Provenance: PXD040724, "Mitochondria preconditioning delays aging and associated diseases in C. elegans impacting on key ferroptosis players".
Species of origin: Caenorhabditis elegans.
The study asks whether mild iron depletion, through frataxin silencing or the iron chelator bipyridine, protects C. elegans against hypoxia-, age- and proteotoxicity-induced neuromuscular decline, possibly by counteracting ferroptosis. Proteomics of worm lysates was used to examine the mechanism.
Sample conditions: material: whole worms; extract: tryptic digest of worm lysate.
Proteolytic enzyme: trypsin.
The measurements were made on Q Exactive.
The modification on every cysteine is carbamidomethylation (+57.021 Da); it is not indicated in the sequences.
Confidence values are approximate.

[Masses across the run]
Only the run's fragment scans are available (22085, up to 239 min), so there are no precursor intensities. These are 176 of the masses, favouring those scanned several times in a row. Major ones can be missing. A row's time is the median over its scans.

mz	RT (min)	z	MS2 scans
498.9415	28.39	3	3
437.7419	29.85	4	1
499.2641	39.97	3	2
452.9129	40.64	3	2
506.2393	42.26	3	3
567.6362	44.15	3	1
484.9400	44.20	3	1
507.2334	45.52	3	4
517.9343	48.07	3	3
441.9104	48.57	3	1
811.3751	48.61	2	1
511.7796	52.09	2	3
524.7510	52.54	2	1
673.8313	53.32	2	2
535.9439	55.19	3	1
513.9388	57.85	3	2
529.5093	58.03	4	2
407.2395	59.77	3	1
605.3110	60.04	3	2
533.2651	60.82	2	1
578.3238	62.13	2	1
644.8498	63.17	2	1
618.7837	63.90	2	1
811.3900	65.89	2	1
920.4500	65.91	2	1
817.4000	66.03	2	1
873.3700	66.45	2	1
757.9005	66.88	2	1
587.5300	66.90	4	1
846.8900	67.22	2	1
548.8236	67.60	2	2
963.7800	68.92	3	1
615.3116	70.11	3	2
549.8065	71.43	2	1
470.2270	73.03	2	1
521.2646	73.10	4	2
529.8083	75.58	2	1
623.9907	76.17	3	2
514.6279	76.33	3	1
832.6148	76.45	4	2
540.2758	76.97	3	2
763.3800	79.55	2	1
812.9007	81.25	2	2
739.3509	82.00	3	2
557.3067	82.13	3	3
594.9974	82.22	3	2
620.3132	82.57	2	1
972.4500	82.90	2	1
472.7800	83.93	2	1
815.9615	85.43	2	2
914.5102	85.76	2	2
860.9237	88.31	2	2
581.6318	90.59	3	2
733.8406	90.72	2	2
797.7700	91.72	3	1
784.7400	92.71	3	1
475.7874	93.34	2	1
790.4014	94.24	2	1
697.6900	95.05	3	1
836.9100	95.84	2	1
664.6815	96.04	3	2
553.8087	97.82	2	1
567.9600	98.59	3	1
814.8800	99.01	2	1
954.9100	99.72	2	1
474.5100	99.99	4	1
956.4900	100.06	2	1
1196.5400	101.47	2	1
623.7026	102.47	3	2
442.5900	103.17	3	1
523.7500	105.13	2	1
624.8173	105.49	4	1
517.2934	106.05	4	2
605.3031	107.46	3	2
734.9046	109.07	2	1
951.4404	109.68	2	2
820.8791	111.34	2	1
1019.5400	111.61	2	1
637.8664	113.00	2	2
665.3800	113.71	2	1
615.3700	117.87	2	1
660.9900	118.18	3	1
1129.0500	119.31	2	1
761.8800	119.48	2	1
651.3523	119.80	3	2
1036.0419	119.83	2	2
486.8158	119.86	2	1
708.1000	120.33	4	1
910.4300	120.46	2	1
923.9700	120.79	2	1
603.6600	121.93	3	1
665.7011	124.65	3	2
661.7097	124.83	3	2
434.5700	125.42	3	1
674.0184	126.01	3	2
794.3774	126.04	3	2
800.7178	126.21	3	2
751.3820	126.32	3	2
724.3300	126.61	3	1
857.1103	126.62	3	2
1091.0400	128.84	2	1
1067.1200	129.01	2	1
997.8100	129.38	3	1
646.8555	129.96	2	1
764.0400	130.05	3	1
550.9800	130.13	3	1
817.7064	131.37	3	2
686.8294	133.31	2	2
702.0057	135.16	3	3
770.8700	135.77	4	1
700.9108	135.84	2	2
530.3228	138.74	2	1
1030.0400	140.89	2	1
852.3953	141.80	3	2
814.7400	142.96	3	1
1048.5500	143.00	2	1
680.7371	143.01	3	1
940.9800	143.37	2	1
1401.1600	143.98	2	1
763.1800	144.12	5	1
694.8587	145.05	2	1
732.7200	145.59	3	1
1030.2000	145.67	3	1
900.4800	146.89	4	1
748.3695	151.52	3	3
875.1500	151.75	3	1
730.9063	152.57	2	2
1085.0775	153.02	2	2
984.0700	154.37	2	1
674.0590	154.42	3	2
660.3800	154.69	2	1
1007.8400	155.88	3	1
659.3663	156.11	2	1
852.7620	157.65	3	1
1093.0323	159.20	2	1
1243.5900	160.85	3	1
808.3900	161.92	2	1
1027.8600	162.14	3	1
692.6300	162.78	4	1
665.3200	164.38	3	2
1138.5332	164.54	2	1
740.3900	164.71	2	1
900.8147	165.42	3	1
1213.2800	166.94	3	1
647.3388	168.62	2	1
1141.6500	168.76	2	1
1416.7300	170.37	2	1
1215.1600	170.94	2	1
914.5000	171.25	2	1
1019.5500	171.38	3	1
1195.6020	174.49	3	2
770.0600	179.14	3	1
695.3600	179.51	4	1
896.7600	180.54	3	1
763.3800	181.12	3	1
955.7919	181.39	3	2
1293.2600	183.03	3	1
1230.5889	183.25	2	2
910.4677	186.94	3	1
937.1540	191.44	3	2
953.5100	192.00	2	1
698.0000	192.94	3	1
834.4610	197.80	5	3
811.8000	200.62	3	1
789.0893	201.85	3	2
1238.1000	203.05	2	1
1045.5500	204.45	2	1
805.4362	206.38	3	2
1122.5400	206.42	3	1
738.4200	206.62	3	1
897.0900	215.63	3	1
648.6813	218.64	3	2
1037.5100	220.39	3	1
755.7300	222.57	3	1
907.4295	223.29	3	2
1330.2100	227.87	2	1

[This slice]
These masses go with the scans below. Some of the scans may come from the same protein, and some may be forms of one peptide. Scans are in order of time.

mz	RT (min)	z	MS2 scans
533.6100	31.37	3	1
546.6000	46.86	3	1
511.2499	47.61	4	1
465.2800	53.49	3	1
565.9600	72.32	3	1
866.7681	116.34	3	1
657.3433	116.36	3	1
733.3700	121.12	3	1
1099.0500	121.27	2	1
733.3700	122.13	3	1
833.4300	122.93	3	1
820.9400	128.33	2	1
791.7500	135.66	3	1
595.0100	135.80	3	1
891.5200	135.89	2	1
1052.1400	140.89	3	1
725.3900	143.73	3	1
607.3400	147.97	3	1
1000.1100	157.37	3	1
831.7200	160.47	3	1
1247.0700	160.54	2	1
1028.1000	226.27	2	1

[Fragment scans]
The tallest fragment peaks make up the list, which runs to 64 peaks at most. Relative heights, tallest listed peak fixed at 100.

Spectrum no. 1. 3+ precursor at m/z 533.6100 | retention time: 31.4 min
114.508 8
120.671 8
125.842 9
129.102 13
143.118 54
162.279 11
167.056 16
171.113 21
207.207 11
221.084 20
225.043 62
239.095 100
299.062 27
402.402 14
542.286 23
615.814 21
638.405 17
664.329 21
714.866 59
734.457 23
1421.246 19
Labelled peaks: a2 = 143.118, b2 = 171.113, y9^2 = 542.286, y10^2 = 615.814, y12^2 = 714.866
Call: AVTPFHATQEVKDR
Assignment confidence: 0.90
Could also be: none
From: Aspartyl aminopeptidase (dnpp-1, Q19087)

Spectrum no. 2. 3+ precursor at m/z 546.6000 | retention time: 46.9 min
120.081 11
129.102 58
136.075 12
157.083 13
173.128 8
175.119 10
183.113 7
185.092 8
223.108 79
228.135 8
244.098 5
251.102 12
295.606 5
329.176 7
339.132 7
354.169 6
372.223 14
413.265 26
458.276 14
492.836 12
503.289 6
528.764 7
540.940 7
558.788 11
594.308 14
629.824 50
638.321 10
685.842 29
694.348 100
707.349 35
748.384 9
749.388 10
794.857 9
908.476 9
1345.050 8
Labelled peaks: imm(Y) = 136.075, y1 = 175.119, a2 = 223.108, internal LN = 228.135, b2 = 251.102, y4 = 503.289, y9^2 = 558.788, y10^2 = 594.308, y11^2 = 629.824, y12-NH3^2 = 685.842, y12^2 = 694.348
Call: SYEAALNDRDSQIR
Assignment confidence: 0.90
Could also be: none
From: Intermediate filament protein ifa-1 (ifa-1, P90901)

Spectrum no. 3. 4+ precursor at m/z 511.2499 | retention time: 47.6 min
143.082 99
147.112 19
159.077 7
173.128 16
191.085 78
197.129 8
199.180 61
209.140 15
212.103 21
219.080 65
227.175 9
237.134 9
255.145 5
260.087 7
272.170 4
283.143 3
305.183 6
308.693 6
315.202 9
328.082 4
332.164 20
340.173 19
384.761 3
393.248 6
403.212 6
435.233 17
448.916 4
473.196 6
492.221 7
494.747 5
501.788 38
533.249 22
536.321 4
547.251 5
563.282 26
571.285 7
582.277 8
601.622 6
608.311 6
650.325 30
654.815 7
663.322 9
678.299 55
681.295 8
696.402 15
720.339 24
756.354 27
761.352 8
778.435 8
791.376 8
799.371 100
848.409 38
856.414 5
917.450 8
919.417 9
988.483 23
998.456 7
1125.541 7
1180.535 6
Labelled peaks: y1 = 147.112, internal SA = 159.077, a2 = 191.085, internal LI-CO = 199.180, internal PN = 212.103, b2 = 219.080, internal LI = 227.175, y3 = 305.183, b3 = 332.164, y6^2 = 340.173, y9^2 = 494.747, y15^3 = 533.249, b11^2 = 563.282, y5 = 582.277, y13^2 = 720.339, y15^2 = 799.371, b9 = 917.450, y9 = 988.483, b11 = 1125.541
Call: SMLISADQAHATHPNYSAK
Assignment confidence: 0.99
Could also be: none
From: Aspartyl aminopeptidase (dnpp-1, Q19087)

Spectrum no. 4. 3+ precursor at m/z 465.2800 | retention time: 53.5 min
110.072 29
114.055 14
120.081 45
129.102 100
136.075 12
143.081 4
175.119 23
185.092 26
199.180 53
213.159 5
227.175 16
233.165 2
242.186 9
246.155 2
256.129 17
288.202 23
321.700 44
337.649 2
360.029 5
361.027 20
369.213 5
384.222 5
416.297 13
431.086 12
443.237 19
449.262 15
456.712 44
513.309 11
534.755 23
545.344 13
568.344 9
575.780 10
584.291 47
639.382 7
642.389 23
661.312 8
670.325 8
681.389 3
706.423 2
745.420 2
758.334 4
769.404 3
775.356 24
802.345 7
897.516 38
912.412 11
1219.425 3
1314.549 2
Labelled peaks: b1 = 114.055, y1-H2O = 129.102, b2 = 185.092, b3 = 256.129, y5^2 = 321.700, b4 = 369.213, internal KPSA = 384.222, y3 = 416.297, y8^2 = 449.262, y9^2 = 513.309, y4 = 545.344, y5 = 642.389, b7 = 681.389, y8 = 897.516
Call: (ac)-AAALKPSAPEIRK
Assignment confidence: 0.90
Could also be: none
From: Aspartyl aminopeptidase (dnpp-1, Q19087)

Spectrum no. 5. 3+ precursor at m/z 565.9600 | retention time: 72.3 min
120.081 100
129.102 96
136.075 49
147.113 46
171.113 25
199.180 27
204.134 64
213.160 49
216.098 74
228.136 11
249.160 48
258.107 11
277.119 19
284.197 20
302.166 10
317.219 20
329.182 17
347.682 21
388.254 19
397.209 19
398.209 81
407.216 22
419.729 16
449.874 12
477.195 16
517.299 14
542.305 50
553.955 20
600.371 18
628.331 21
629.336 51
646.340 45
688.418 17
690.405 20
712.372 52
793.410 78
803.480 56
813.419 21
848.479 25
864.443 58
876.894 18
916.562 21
Labelled peaks: imm(F) = 120.081, y1-H2O = 129.102, y1 = 147.113, internal IG = 171.113, y2 = 204.134, internal SAG = 216.098, internal FE = 277.119, y3 = 317.219, internal LSAG = 329.182, y4 = 388.254, y7^2 = 397.209, b9-H2O^2 = 407.216, internal AFEE = 477.195, y5 = 517.299, b6 = 542.305, y6-H2O = 628.331, b7 = 629.336, y6 = 646.340, b8-H2O = 712.372, y7 = 793.410, b9-H2O = 813.419, y8 = 864.443
Call: RLSAGGSTTAFEEAIGK at M+1
Assignment confidence: 0.99
Could also be: none
From: Aspartyl aminopeptidase (dnpp-1, Q19087)

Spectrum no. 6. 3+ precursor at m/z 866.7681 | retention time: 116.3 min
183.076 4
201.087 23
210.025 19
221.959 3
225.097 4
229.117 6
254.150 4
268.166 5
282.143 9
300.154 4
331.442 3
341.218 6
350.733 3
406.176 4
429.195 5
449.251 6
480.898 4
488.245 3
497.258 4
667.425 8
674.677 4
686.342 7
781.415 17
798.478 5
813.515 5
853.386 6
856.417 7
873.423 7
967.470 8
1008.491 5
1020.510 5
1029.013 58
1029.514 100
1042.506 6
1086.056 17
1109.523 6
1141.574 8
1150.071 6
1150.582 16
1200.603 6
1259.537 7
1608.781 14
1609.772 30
Labelled peaks: b2-H2O = 183.076, b2 = 201.087, b3-H2O = 282.143, b3 = 300.154, y3 = 341.218, b4 = 429.195, internal PLTH = 449.251, y6 = 667.425, y7 = 798.478, y14^2 = 873.423, y17-NH3^2 = 1020.510, y17^2 = 1029.013, y17^2 M+1 = 1029.514, y19-NH3^2 = 1141.574, y19^2 = 1150.071, y13 = 1608.781
Call: EAVELPLTHPEYYEEMGIRPPK
Assignment confidence: 0.90
Could also be: none
From: Probable 26S proteasome regulatory subunit 4 (rpt-2, O16368)

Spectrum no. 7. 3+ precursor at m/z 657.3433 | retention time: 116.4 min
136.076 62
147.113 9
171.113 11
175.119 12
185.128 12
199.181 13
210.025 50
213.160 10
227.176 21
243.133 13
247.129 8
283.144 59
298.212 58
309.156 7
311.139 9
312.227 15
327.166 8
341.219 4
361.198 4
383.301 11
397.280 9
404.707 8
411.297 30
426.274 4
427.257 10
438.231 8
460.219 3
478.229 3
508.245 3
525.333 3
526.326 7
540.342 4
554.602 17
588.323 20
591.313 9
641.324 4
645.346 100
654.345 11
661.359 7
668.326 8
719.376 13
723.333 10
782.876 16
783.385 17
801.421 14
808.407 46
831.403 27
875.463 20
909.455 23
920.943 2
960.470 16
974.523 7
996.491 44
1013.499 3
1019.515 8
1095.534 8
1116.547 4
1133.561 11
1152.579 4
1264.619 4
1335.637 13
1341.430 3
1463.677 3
Labelled peaks: imm(Y) = 136.076, internal GI = 171.113, y1 = 175.119, internal LQV = 341.219, y2 = 361.198, y7^2 = 404.707, b8^2 = 438.231, b4-H2O = 460.219, b4 = 478.229, y5 = 588.323, b5 = 591.313, y6 = 645.346, b6 = 719.376, b7-NH3 = 801.421, y7 = 808.407, b8 = 875.463, y8 = 909.455, b9 = 974.523, y9 = 996.491, y11 = 1152.579
Call: SDKFLQVGVSTYGGGIWR
Assignment confidence: 0.99
Could also be: none
From: Aspartyl aminopeptidase (dnpp-1, Q19087)
Likely also present: YFPTQAMNFAFKDTYK [z=3] - y1 = 147.113, b2 = 311.139, y5 = 654.345, y8 = 1019.515, y9 = 1133.561, y11 = 1335.637

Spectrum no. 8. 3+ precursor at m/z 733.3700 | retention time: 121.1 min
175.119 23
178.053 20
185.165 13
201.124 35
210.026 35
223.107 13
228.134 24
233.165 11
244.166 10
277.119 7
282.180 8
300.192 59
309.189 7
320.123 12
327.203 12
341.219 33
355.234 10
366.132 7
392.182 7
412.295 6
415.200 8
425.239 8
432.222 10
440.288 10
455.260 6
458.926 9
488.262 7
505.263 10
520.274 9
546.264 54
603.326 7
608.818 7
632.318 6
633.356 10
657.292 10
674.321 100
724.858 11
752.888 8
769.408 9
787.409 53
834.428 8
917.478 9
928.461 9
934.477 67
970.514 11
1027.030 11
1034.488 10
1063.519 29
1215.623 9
Labelled peaks: y1 = 175.119, internal EF = 277.119, internal DYL = 392.182, y3-NH3 = 415.200, y3 = 432.222, internal DYLL = 505.263, b4 = 520.274, y4 = 546.264, b10^2 = 632.318, b5 = 633.356, y5-NH3 = 657.292, y5 = 674.321, y6 = 787.409, y7 = 934.477, y8 = 1063.519
Call: IKDYLLMEQEFIQNQER at M+1
Assignment confidence: 0.98
Could also be: none
From: Probable 26S proteasome regulatory subunit 4 (rpt-2, O16368)

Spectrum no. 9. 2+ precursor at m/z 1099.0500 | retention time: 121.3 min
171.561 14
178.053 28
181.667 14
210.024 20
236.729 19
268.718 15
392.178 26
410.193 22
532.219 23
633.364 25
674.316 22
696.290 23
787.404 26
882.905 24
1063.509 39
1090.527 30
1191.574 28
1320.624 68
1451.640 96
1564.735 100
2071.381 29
Labelled peaks: internal DYL = 392.178, b5 = 633.364, y5 = 674.316, y6 = 787.404, y8 = 1063.509, prec-NH3^2 = 1090.527, y9 = 1191.574, y10 = 1320.624, y11 = 1451.640, y12 = 1564.735
Call: IKDYLLMEQEFIQNQER
Assignment confidence: 0.90
Could also be: none
From: Probable 26S proteasome regulatory subunit 4 (rpt-2, O16368)

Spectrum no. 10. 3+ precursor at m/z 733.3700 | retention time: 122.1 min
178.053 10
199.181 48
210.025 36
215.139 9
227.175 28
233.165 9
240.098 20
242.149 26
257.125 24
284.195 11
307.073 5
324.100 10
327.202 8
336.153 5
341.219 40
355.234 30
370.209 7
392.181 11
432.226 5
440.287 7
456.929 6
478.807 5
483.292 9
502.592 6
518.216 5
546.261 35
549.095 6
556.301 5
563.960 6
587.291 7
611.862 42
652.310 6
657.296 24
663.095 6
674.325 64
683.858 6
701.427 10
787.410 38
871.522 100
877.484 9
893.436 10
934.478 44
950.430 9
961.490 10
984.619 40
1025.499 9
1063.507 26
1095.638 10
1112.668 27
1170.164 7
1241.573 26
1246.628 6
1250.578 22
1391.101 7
Labelled peaks: internal DYL = 392.181, y3 = 432.226, y4 = 546.261, y9-H2O^2 = 587.291, y10-NH3^2 = 652.310, y5-NH3 = 657.296, y5 = 674.325, y6 = 787.410, b7 = 877.484, y7 = 934.478, y8 = 1063.507
Call: IKDYLLMEQEFIQNQER at M+1
Assignment confidence: 0.85
Could also be: none
From: Probable 26S proteasome regulatory subunit 4 (rpt-2, O16368)

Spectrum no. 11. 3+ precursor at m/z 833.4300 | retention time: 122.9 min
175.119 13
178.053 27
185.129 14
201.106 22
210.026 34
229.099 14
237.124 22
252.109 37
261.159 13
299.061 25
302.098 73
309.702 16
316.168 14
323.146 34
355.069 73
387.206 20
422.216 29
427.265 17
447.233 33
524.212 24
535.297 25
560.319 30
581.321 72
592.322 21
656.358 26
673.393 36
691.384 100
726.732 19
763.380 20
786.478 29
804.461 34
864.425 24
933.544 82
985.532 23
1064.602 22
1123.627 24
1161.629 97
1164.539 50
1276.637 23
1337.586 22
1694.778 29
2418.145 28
Labelled peaks: internal PM-CO = 201.106, internal PM = 229.099, b2 = 252.109, b3 = 323.146, b4 = 422.216, b5 = 535.297, y10^2 = 581.321, b6 = 592.322, b7 = 691.384, b8 = 804.461, y8 = 933.544, y9 = 1064.602, y10 = 1161.629, y15 = 1694.778
Call: NHAVIGVLSDDTDPMVSVMKLEK
Assignment confidence: 0.90
Could also be: none
From: Probable 26S proteasome regulatory subunit 4 (rpt-2, O16368)

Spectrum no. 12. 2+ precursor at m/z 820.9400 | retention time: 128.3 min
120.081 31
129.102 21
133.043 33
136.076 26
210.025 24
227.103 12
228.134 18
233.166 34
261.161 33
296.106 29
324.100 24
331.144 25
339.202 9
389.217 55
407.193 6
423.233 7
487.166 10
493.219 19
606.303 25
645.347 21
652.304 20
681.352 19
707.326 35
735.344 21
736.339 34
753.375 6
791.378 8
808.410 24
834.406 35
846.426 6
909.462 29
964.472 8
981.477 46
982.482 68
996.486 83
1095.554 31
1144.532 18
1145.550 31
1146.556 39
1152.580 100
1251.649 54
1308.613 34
Labelled peaks: imm(F) = 120.081, imm(Y) = 136.076, internal QV = 228.134, a2 = 233.166, b2 = 261.161, b3 = 389.217, y6 = 645.347, y13-H2O^2 = 681.352, y7-NH3 = 791.378, y7 = 808.410, y8 = 909.462, y9 = 996.486, y10 = 1095.554, y11 = 1152.580, y12 = 1251.649
Call: FLQVGVSTYGGGIWR at M+1
Assignment confidence: 0.99
Could also be: none
From: Aspartyl aminopeptidase (dnpp-1, Q19087)

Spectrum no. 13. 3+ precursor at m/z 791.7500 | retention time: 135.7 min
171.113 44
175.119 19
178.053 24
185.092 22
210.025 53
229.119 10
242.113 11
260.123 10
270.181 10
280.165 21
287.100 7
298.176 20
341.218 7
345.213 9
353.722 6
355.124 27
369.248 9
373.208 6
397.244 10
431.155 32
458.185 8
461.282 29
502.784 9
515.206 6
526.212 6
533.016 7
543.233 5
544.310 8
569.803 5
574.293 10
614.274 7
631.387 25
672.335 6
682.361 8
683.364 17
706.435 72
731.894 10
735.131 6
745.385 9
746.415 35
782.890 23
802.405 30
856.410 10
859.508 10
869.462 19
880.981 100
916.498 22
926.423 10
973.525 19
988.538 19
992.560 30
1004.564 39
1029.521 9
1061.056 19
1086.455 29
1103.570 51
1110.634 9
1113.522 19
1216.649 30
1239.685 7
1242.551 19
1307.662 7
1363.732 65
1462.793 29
Labelled peaks: b2 = 171.113, y1 = 175.119, internal PSI-H2O = 280.165, internal PSI = 298.176, internal PSIV = 397.244, y4 = 461.282, b5-NH3 = 526.212, b5 = 543.233, internal PSIVF = 544.310, b6 = 614.274, y6 = 631.387, y12^2 = 682.361, y13^2 = 731.894, y7 = 746.415, y8 = 859.508, y9 = 988.538, y10 = 1103.570, y11 = 1216.649, y12 = 1363.732, y13 = 1462.793
Call: VAEENAPSIVFIDEIDAVGTKR
Assignment confidence: 0.99
Could also be: none
From: Probable 26S proteasome regulatory subunit 4 (rpt-2, O16368)

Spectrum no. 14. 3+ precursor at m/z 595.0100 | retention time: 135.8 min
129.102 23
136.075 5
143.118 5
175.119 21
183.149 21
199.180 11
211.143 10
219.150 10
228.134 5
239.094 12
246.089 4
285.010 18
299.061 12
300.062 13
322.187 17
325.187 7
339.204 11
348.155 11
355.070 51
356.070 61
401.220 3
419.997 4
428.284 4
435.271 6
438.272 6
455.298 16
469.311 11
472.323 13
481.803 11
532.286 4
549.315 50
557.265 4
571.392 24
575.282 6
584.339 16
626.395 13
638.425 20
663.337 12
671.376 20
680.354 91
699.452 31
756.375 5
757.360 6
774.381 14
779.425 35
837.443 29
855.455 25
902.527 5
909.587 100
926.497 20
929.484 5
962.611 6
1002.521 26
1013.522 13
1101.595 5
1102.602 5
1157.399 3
Labelled peaks: y1 = 175.119, b2 = 228.134, internal QVP = 325.187, internal PLQ = 339.204, internal AFE = 348.155, internal QVPL = 438.272, y8^2 = 455.298, y4 = 472.323, y5 = 571.392, b5 = 575.282, y6 = 699.452, b7 = 774.381, y8 = 909.587
Call: QVAFEAQVPLQVVVVR at M+1
Assignment confidence: 0.98
Could also be: none
From: Aspartyl aminopeptidase (dnpp-1, Q19087)

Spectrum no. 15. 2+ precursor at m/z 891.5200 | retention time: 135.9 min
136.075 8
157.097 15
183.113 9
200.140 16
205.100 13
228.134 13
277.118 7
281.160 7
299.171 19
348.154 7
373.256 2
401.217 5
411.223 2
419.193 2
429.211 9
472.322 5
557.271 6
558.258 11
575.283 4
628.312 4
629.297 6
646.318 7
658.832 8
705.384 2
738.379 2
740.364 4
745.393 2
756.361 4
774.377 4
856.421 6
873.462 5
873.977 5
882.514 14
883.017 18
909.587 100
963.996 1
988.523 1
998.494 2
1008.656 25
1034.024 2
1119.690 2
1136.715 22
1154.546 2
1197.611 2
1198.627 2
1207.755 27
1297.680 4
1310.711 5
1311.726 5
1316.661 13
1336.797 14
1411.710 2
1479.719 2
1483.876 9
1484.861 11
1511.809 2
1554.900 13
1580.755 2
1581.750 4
Labelled peaks: a2 = 200.140, b2 = 228.134, internal FE = 277.118, b3-H2O = 281.160, b3 = 299.171, internal AFE = 348.154, y3 = 373.256, internal AFEA = 419.193, b4-NH3 = 429.211, y4 = 472.322, b5-H2O = 557.271, b5-NH3 = 558.258, b5 = 575.283, b6-H2O = 628.312, b6-NH3 = 629.297, b6 = 646.318, b7-H2O = 756.361, b7 = 774.377, b8-NH3 = 856.421, prec-H2O^2 = 882.514, prec-H2O^2 M+1 = 883.017, y8 = 909.587, y9 = 1008.656, y10-NH3 = 1119.690, y10 = 1136.715, y11 = 1207.755, b12 = 1310.711, y12 = 1336.797, y13 = 1483.876, y14 = 1554.900
Call: QVAFEAQVPLQVVVVR
Assignment confidence: 0.99
Could also be: none
From: Aspartyl aminopeptidase (dnpp-1, Q19087)

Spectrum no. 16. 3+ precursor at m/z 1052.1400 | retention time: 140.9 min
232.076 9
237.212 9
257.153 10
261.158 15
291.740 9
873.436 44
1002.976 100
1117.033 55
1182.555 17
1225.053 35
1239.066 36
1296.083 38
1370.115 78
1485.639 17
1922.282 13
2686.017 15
Labelled peaks: internal AC = 232.076, y16^2 = 873.436, y19^2 = 1002.976, y21^2 = 1117.033, y23^2 = 1239.066, y25^2 = 1370.115, y27^2 = 1485.639
Call: IAACFDN(deam)EEVGSDSAMGASSSFTEFVLRR
Assignment confidence: 0.55
Could also be: none
From: Aspartyl aminopeptidase (dnpp-1, Q19087), if the peptide is right

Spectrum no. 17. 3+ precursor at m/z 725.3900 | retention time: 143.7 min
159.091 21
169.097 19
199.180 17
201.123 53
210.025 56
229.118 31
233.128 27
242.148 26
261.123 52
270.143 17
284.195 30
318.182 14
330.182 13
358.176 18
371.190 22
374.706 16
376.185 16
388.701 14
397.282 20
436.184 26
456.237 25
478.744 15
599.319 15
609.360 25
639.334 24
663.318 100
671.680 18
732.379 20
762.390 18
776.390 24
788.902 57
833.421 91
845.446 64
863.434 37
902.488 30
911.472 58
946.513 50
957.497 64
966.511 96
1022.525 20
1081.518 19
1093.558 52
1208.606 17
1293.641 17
Labelled peaks: b2 = 242.148, b3 = 371.190, y10^2 = 609.360, y13^2 = 788.902, y14^2 = 845.446, y16-H2O^2 = 957.497, y16^2 = 966.511
Call: IQEILEDDFFVPVIPSRR at M+1
Assignment confidence: 0.90
Could also be: none
From: Uterine Lumin Expressed/locailized (ule-3, Q18947)

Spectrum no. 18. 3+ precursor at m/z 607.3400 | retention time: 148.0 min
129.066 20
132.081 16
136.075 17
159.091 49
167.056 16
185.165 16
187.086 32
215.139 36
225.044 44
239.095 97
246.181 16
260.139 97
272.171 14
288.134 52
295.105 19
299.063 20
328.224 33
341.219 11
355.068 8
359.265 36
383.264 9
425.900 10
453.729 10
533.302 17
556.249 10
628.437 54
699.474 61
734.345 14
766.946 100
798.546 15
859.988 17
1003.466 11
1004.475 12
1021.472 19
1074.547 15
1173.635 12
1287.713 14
Labelled peaks: imm(W) = 159.091, y2 = 246.181, a2 = 260.139, b2 = 288.134, internal VAGL = 341.219, y3 = 359.265, internal GLVI = 383.264, y6 = 628.437, y7 = 699.474, y8 = 798.546, b8-H2O = 1003.466, b8-H2O M+1 = 1004.475, b8 = 1021.472
Call: TWFDRDLSVAGLVIVK at M+1
Assignment confidence: 0.90
Could also be: none
From: Aspartyl aminopeptidase (dnpp-1, Q19087)

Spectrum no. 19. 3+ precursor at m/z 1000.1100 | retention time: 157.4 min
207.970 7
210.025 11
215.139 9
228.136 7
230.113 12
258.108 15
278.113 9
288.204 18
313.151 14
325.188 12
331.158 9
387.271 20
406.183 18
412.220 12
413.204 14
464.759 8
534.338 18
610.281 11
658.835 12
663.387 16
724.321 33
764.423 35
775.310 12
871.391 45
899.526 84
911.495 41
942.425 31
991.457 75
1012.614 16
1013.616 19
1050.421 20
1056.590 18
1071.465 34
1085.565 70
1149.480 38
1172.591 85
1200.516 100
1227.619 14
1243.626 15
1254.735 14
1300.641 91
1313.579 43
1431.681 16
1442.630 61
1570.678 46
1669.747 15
Labelled peaks: y2 = 288.204, y3 = 387.271, y4 = 534.338, y5 = 663.387, y6 = 764.423, b7-NH3 = 775.310, y7 = 911.495, b9 = 1050.421, y9 = 1085.565, b10 = 1149.480, y10 = 1172.591, y11 = 1243.626, y12 = 1300.641, y13 = 1431.681, y27^2 = 1442.630
Call: IAACFDNEEVGSDSAMGASSSFTEFVLR at M+1
Assignment confidence: 0.98
Could also be: none
From: Aspartyl aminopeptidase (dnpp-1, Q19087)

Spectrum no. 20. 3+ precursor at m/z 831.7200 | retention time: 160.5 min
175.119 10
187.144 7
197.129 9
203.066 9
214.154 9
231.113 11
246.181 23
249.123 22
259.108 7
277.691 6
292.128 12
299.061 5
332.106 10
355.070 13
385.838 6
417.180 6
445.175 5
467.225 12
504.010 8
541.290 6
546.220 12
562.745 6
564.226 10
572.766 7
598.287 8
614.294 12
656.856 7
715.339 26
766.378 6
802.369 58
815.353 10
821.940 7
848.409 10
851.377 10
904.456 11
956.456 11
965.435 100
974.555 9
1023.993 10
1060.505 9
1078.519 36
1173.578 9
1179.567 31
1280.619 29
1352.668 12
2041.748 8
Labelled peaks: y1 = 175.119, a2 = 249.123, b2-H2O = 259.108, internal YQ = 292.128, b4-H2O = 445.175, y3 = 467.225, b5-H2O = 546.220, b5 = 564.226, y4 = 614.294, y5 = 715.339, y6 = 802.369, b8 = 851.377, y16-H2O^2 = 956.456, y7 = 965.435, y8-H2O = 1060.505, y8 = 1078.519, y9 = 1179.567, y10 = 1280.619
Call: EFADTSSIYQATTLYSTFYER
Assignment confidence: 0.99
Could also be: none
From: Aspartyl aminopeptidase (dnpp-1, Q19087)

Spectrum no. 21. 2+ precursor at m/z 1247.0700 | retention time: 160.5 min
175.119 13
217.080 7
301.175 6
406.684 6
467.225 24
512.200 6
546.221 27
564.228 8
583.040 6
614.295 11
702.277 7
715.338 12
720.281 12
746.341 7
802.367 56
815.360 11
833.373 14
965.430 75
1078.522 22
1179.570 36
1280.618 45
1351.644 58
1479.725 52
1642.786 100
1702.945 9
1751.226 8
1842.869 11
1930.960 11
Same neutral mass as scan 20, in a different charge state and at about the same time. Shared peaks include that scan's y3, y4, y5, y6, y7, y8, y9 and y10.
Labelled peaks: y1 = 175.119, internal DT = 217.080, y3 = 467.225, b5-H2O = 546.221, b5 = 564.228, y4 = 614.295, y5 = 715.338, b7-H2O = 720.281, y6 = 802.367, b8-H2O = 833.373, y7 = 965.430, y8 = 1078.522, y9 = 1179.570, y10 = 1280.618, y11 = 1351.644, y12 = 1479.725, y13 = 1642.786, y15 = 1842.869
Call: EFADTSSIYQATTLYSTFYER
Assignment confidence: 0.99
Could also be: none
From: Aspartyl aminopeptidase (dnpp-1, Q19087)

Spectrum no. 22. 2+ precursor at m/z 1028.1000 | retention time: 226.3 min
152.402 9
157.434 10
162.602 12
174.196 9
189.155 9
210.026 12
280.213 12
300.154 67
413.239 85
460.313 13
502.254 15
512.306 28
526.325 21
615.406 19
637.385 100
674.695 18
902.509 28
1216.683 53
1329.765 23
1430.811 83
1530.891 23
Labelled peaks: b3 = 300.154, b4 = 413.239, y4 = 460.313, b5 = 526.325, y8 = 902.509, y11 = 1216.683, y12 = 1329.765, y13 = 1430.811
Call: IDALLVTLSNLEAEISLLK
Assignment confidence: 0.90
Could also be: none
From: Intermediate filament protein ifa-1 (ifa-1, P90901)

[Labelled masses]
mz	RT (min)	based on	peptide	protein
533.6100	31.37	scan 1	AVTPFHATQEVKDR	dnpp-1
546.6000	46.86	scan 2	SYEAALNDRDSQIR	ifa-1
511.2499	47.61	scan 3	SMLISADQAHATHPNYSAK	dnpp-1
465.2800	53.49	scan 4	(ac)-AAALKPSAPEIRK	dnpp-1
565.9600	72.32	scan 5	RLSAGGSTTAFEEAIGK at M+1	dnpp-1
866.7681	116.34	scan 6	EAVELPLTHPEYYEEMGIRPPK	rpt-2
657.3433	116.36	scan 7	SDKFLQVGVSTYGGGIWR	dnpp-1
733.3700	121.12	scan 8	IKDYLLMEQEFIQNQER at M+1	rpt-2
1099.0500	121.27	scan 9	IKDYLLMEQEFIQNQER	rpt-2
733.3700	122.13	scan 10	IKDYLLMEQEFIQNQER at M+1	rpt-2
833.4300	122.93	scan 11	NHAVIGVLSDDTDPMVSVMKLEK	rpt-2
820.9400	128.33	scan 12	FLQVGVSTYGGGIWR at M+1	dnpp-1
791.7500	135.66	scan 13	VAEENAPSIVFIDEIDAVGTKR	rpt-2
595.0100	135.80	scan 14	QVAFEAQVPLQVVVVR at M+1	dnpp-1
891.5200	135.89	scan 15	QVAFEAQVPLQVVVVR	dnpp-1
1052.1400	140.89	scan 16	IAACFDN(deam)EEVGSDSAMGASSSFTEFVLRR (uncertain)	dnpp-1, if the peptide is right
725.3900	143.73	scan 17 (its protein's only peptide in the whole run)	IQEILEDDFFVPVIPSRR at M+1	ule-3 (rests on one peptide)
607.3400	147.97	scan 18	TWFDRDLSVAGLVIVK at M+1	dnpp-1
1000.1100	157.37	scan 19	IAACFDNEEVGSDSAMGASSSFTEFVLR at M+1	dnpp-1
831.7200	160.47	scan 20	EFADTSSIYQATTLYSTFYER	dnpp-1
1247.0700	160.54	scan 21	EFADTSSIYQATTLYSTFYER	dnpp-1
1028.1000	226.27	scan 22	IDALLVTLSNLEAEISLLK	ifa-1

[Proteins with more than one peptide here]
- Scans 1, 3, 4, 5, 7, 12, 14, 15, 18, 19, 20 and 21: 10 peptides of Aspartyl aminopeptidase (dnpp-1, Q19087). These scans cover residues 2-14, 26-39, 108-141, 292-355, 390-405 and 441-461 of its 470 residues. Scan 16 may belong here too.
- Scans 2 and 22: 2 peptides of Intermediate filament protein ifa-1 (ifa-1, P90901). These scans cover residues 172-190 and 368-381 of its 575 residues.
- Scans 6, 8, 9, 10, 11 and 13: 4 peptides of Probable 26S proteasome regulatory subunit 4 (rpt-2, O16368). These scans cover residues 71-87, 159-181, 202-223 and 276-297 of its 443 residues.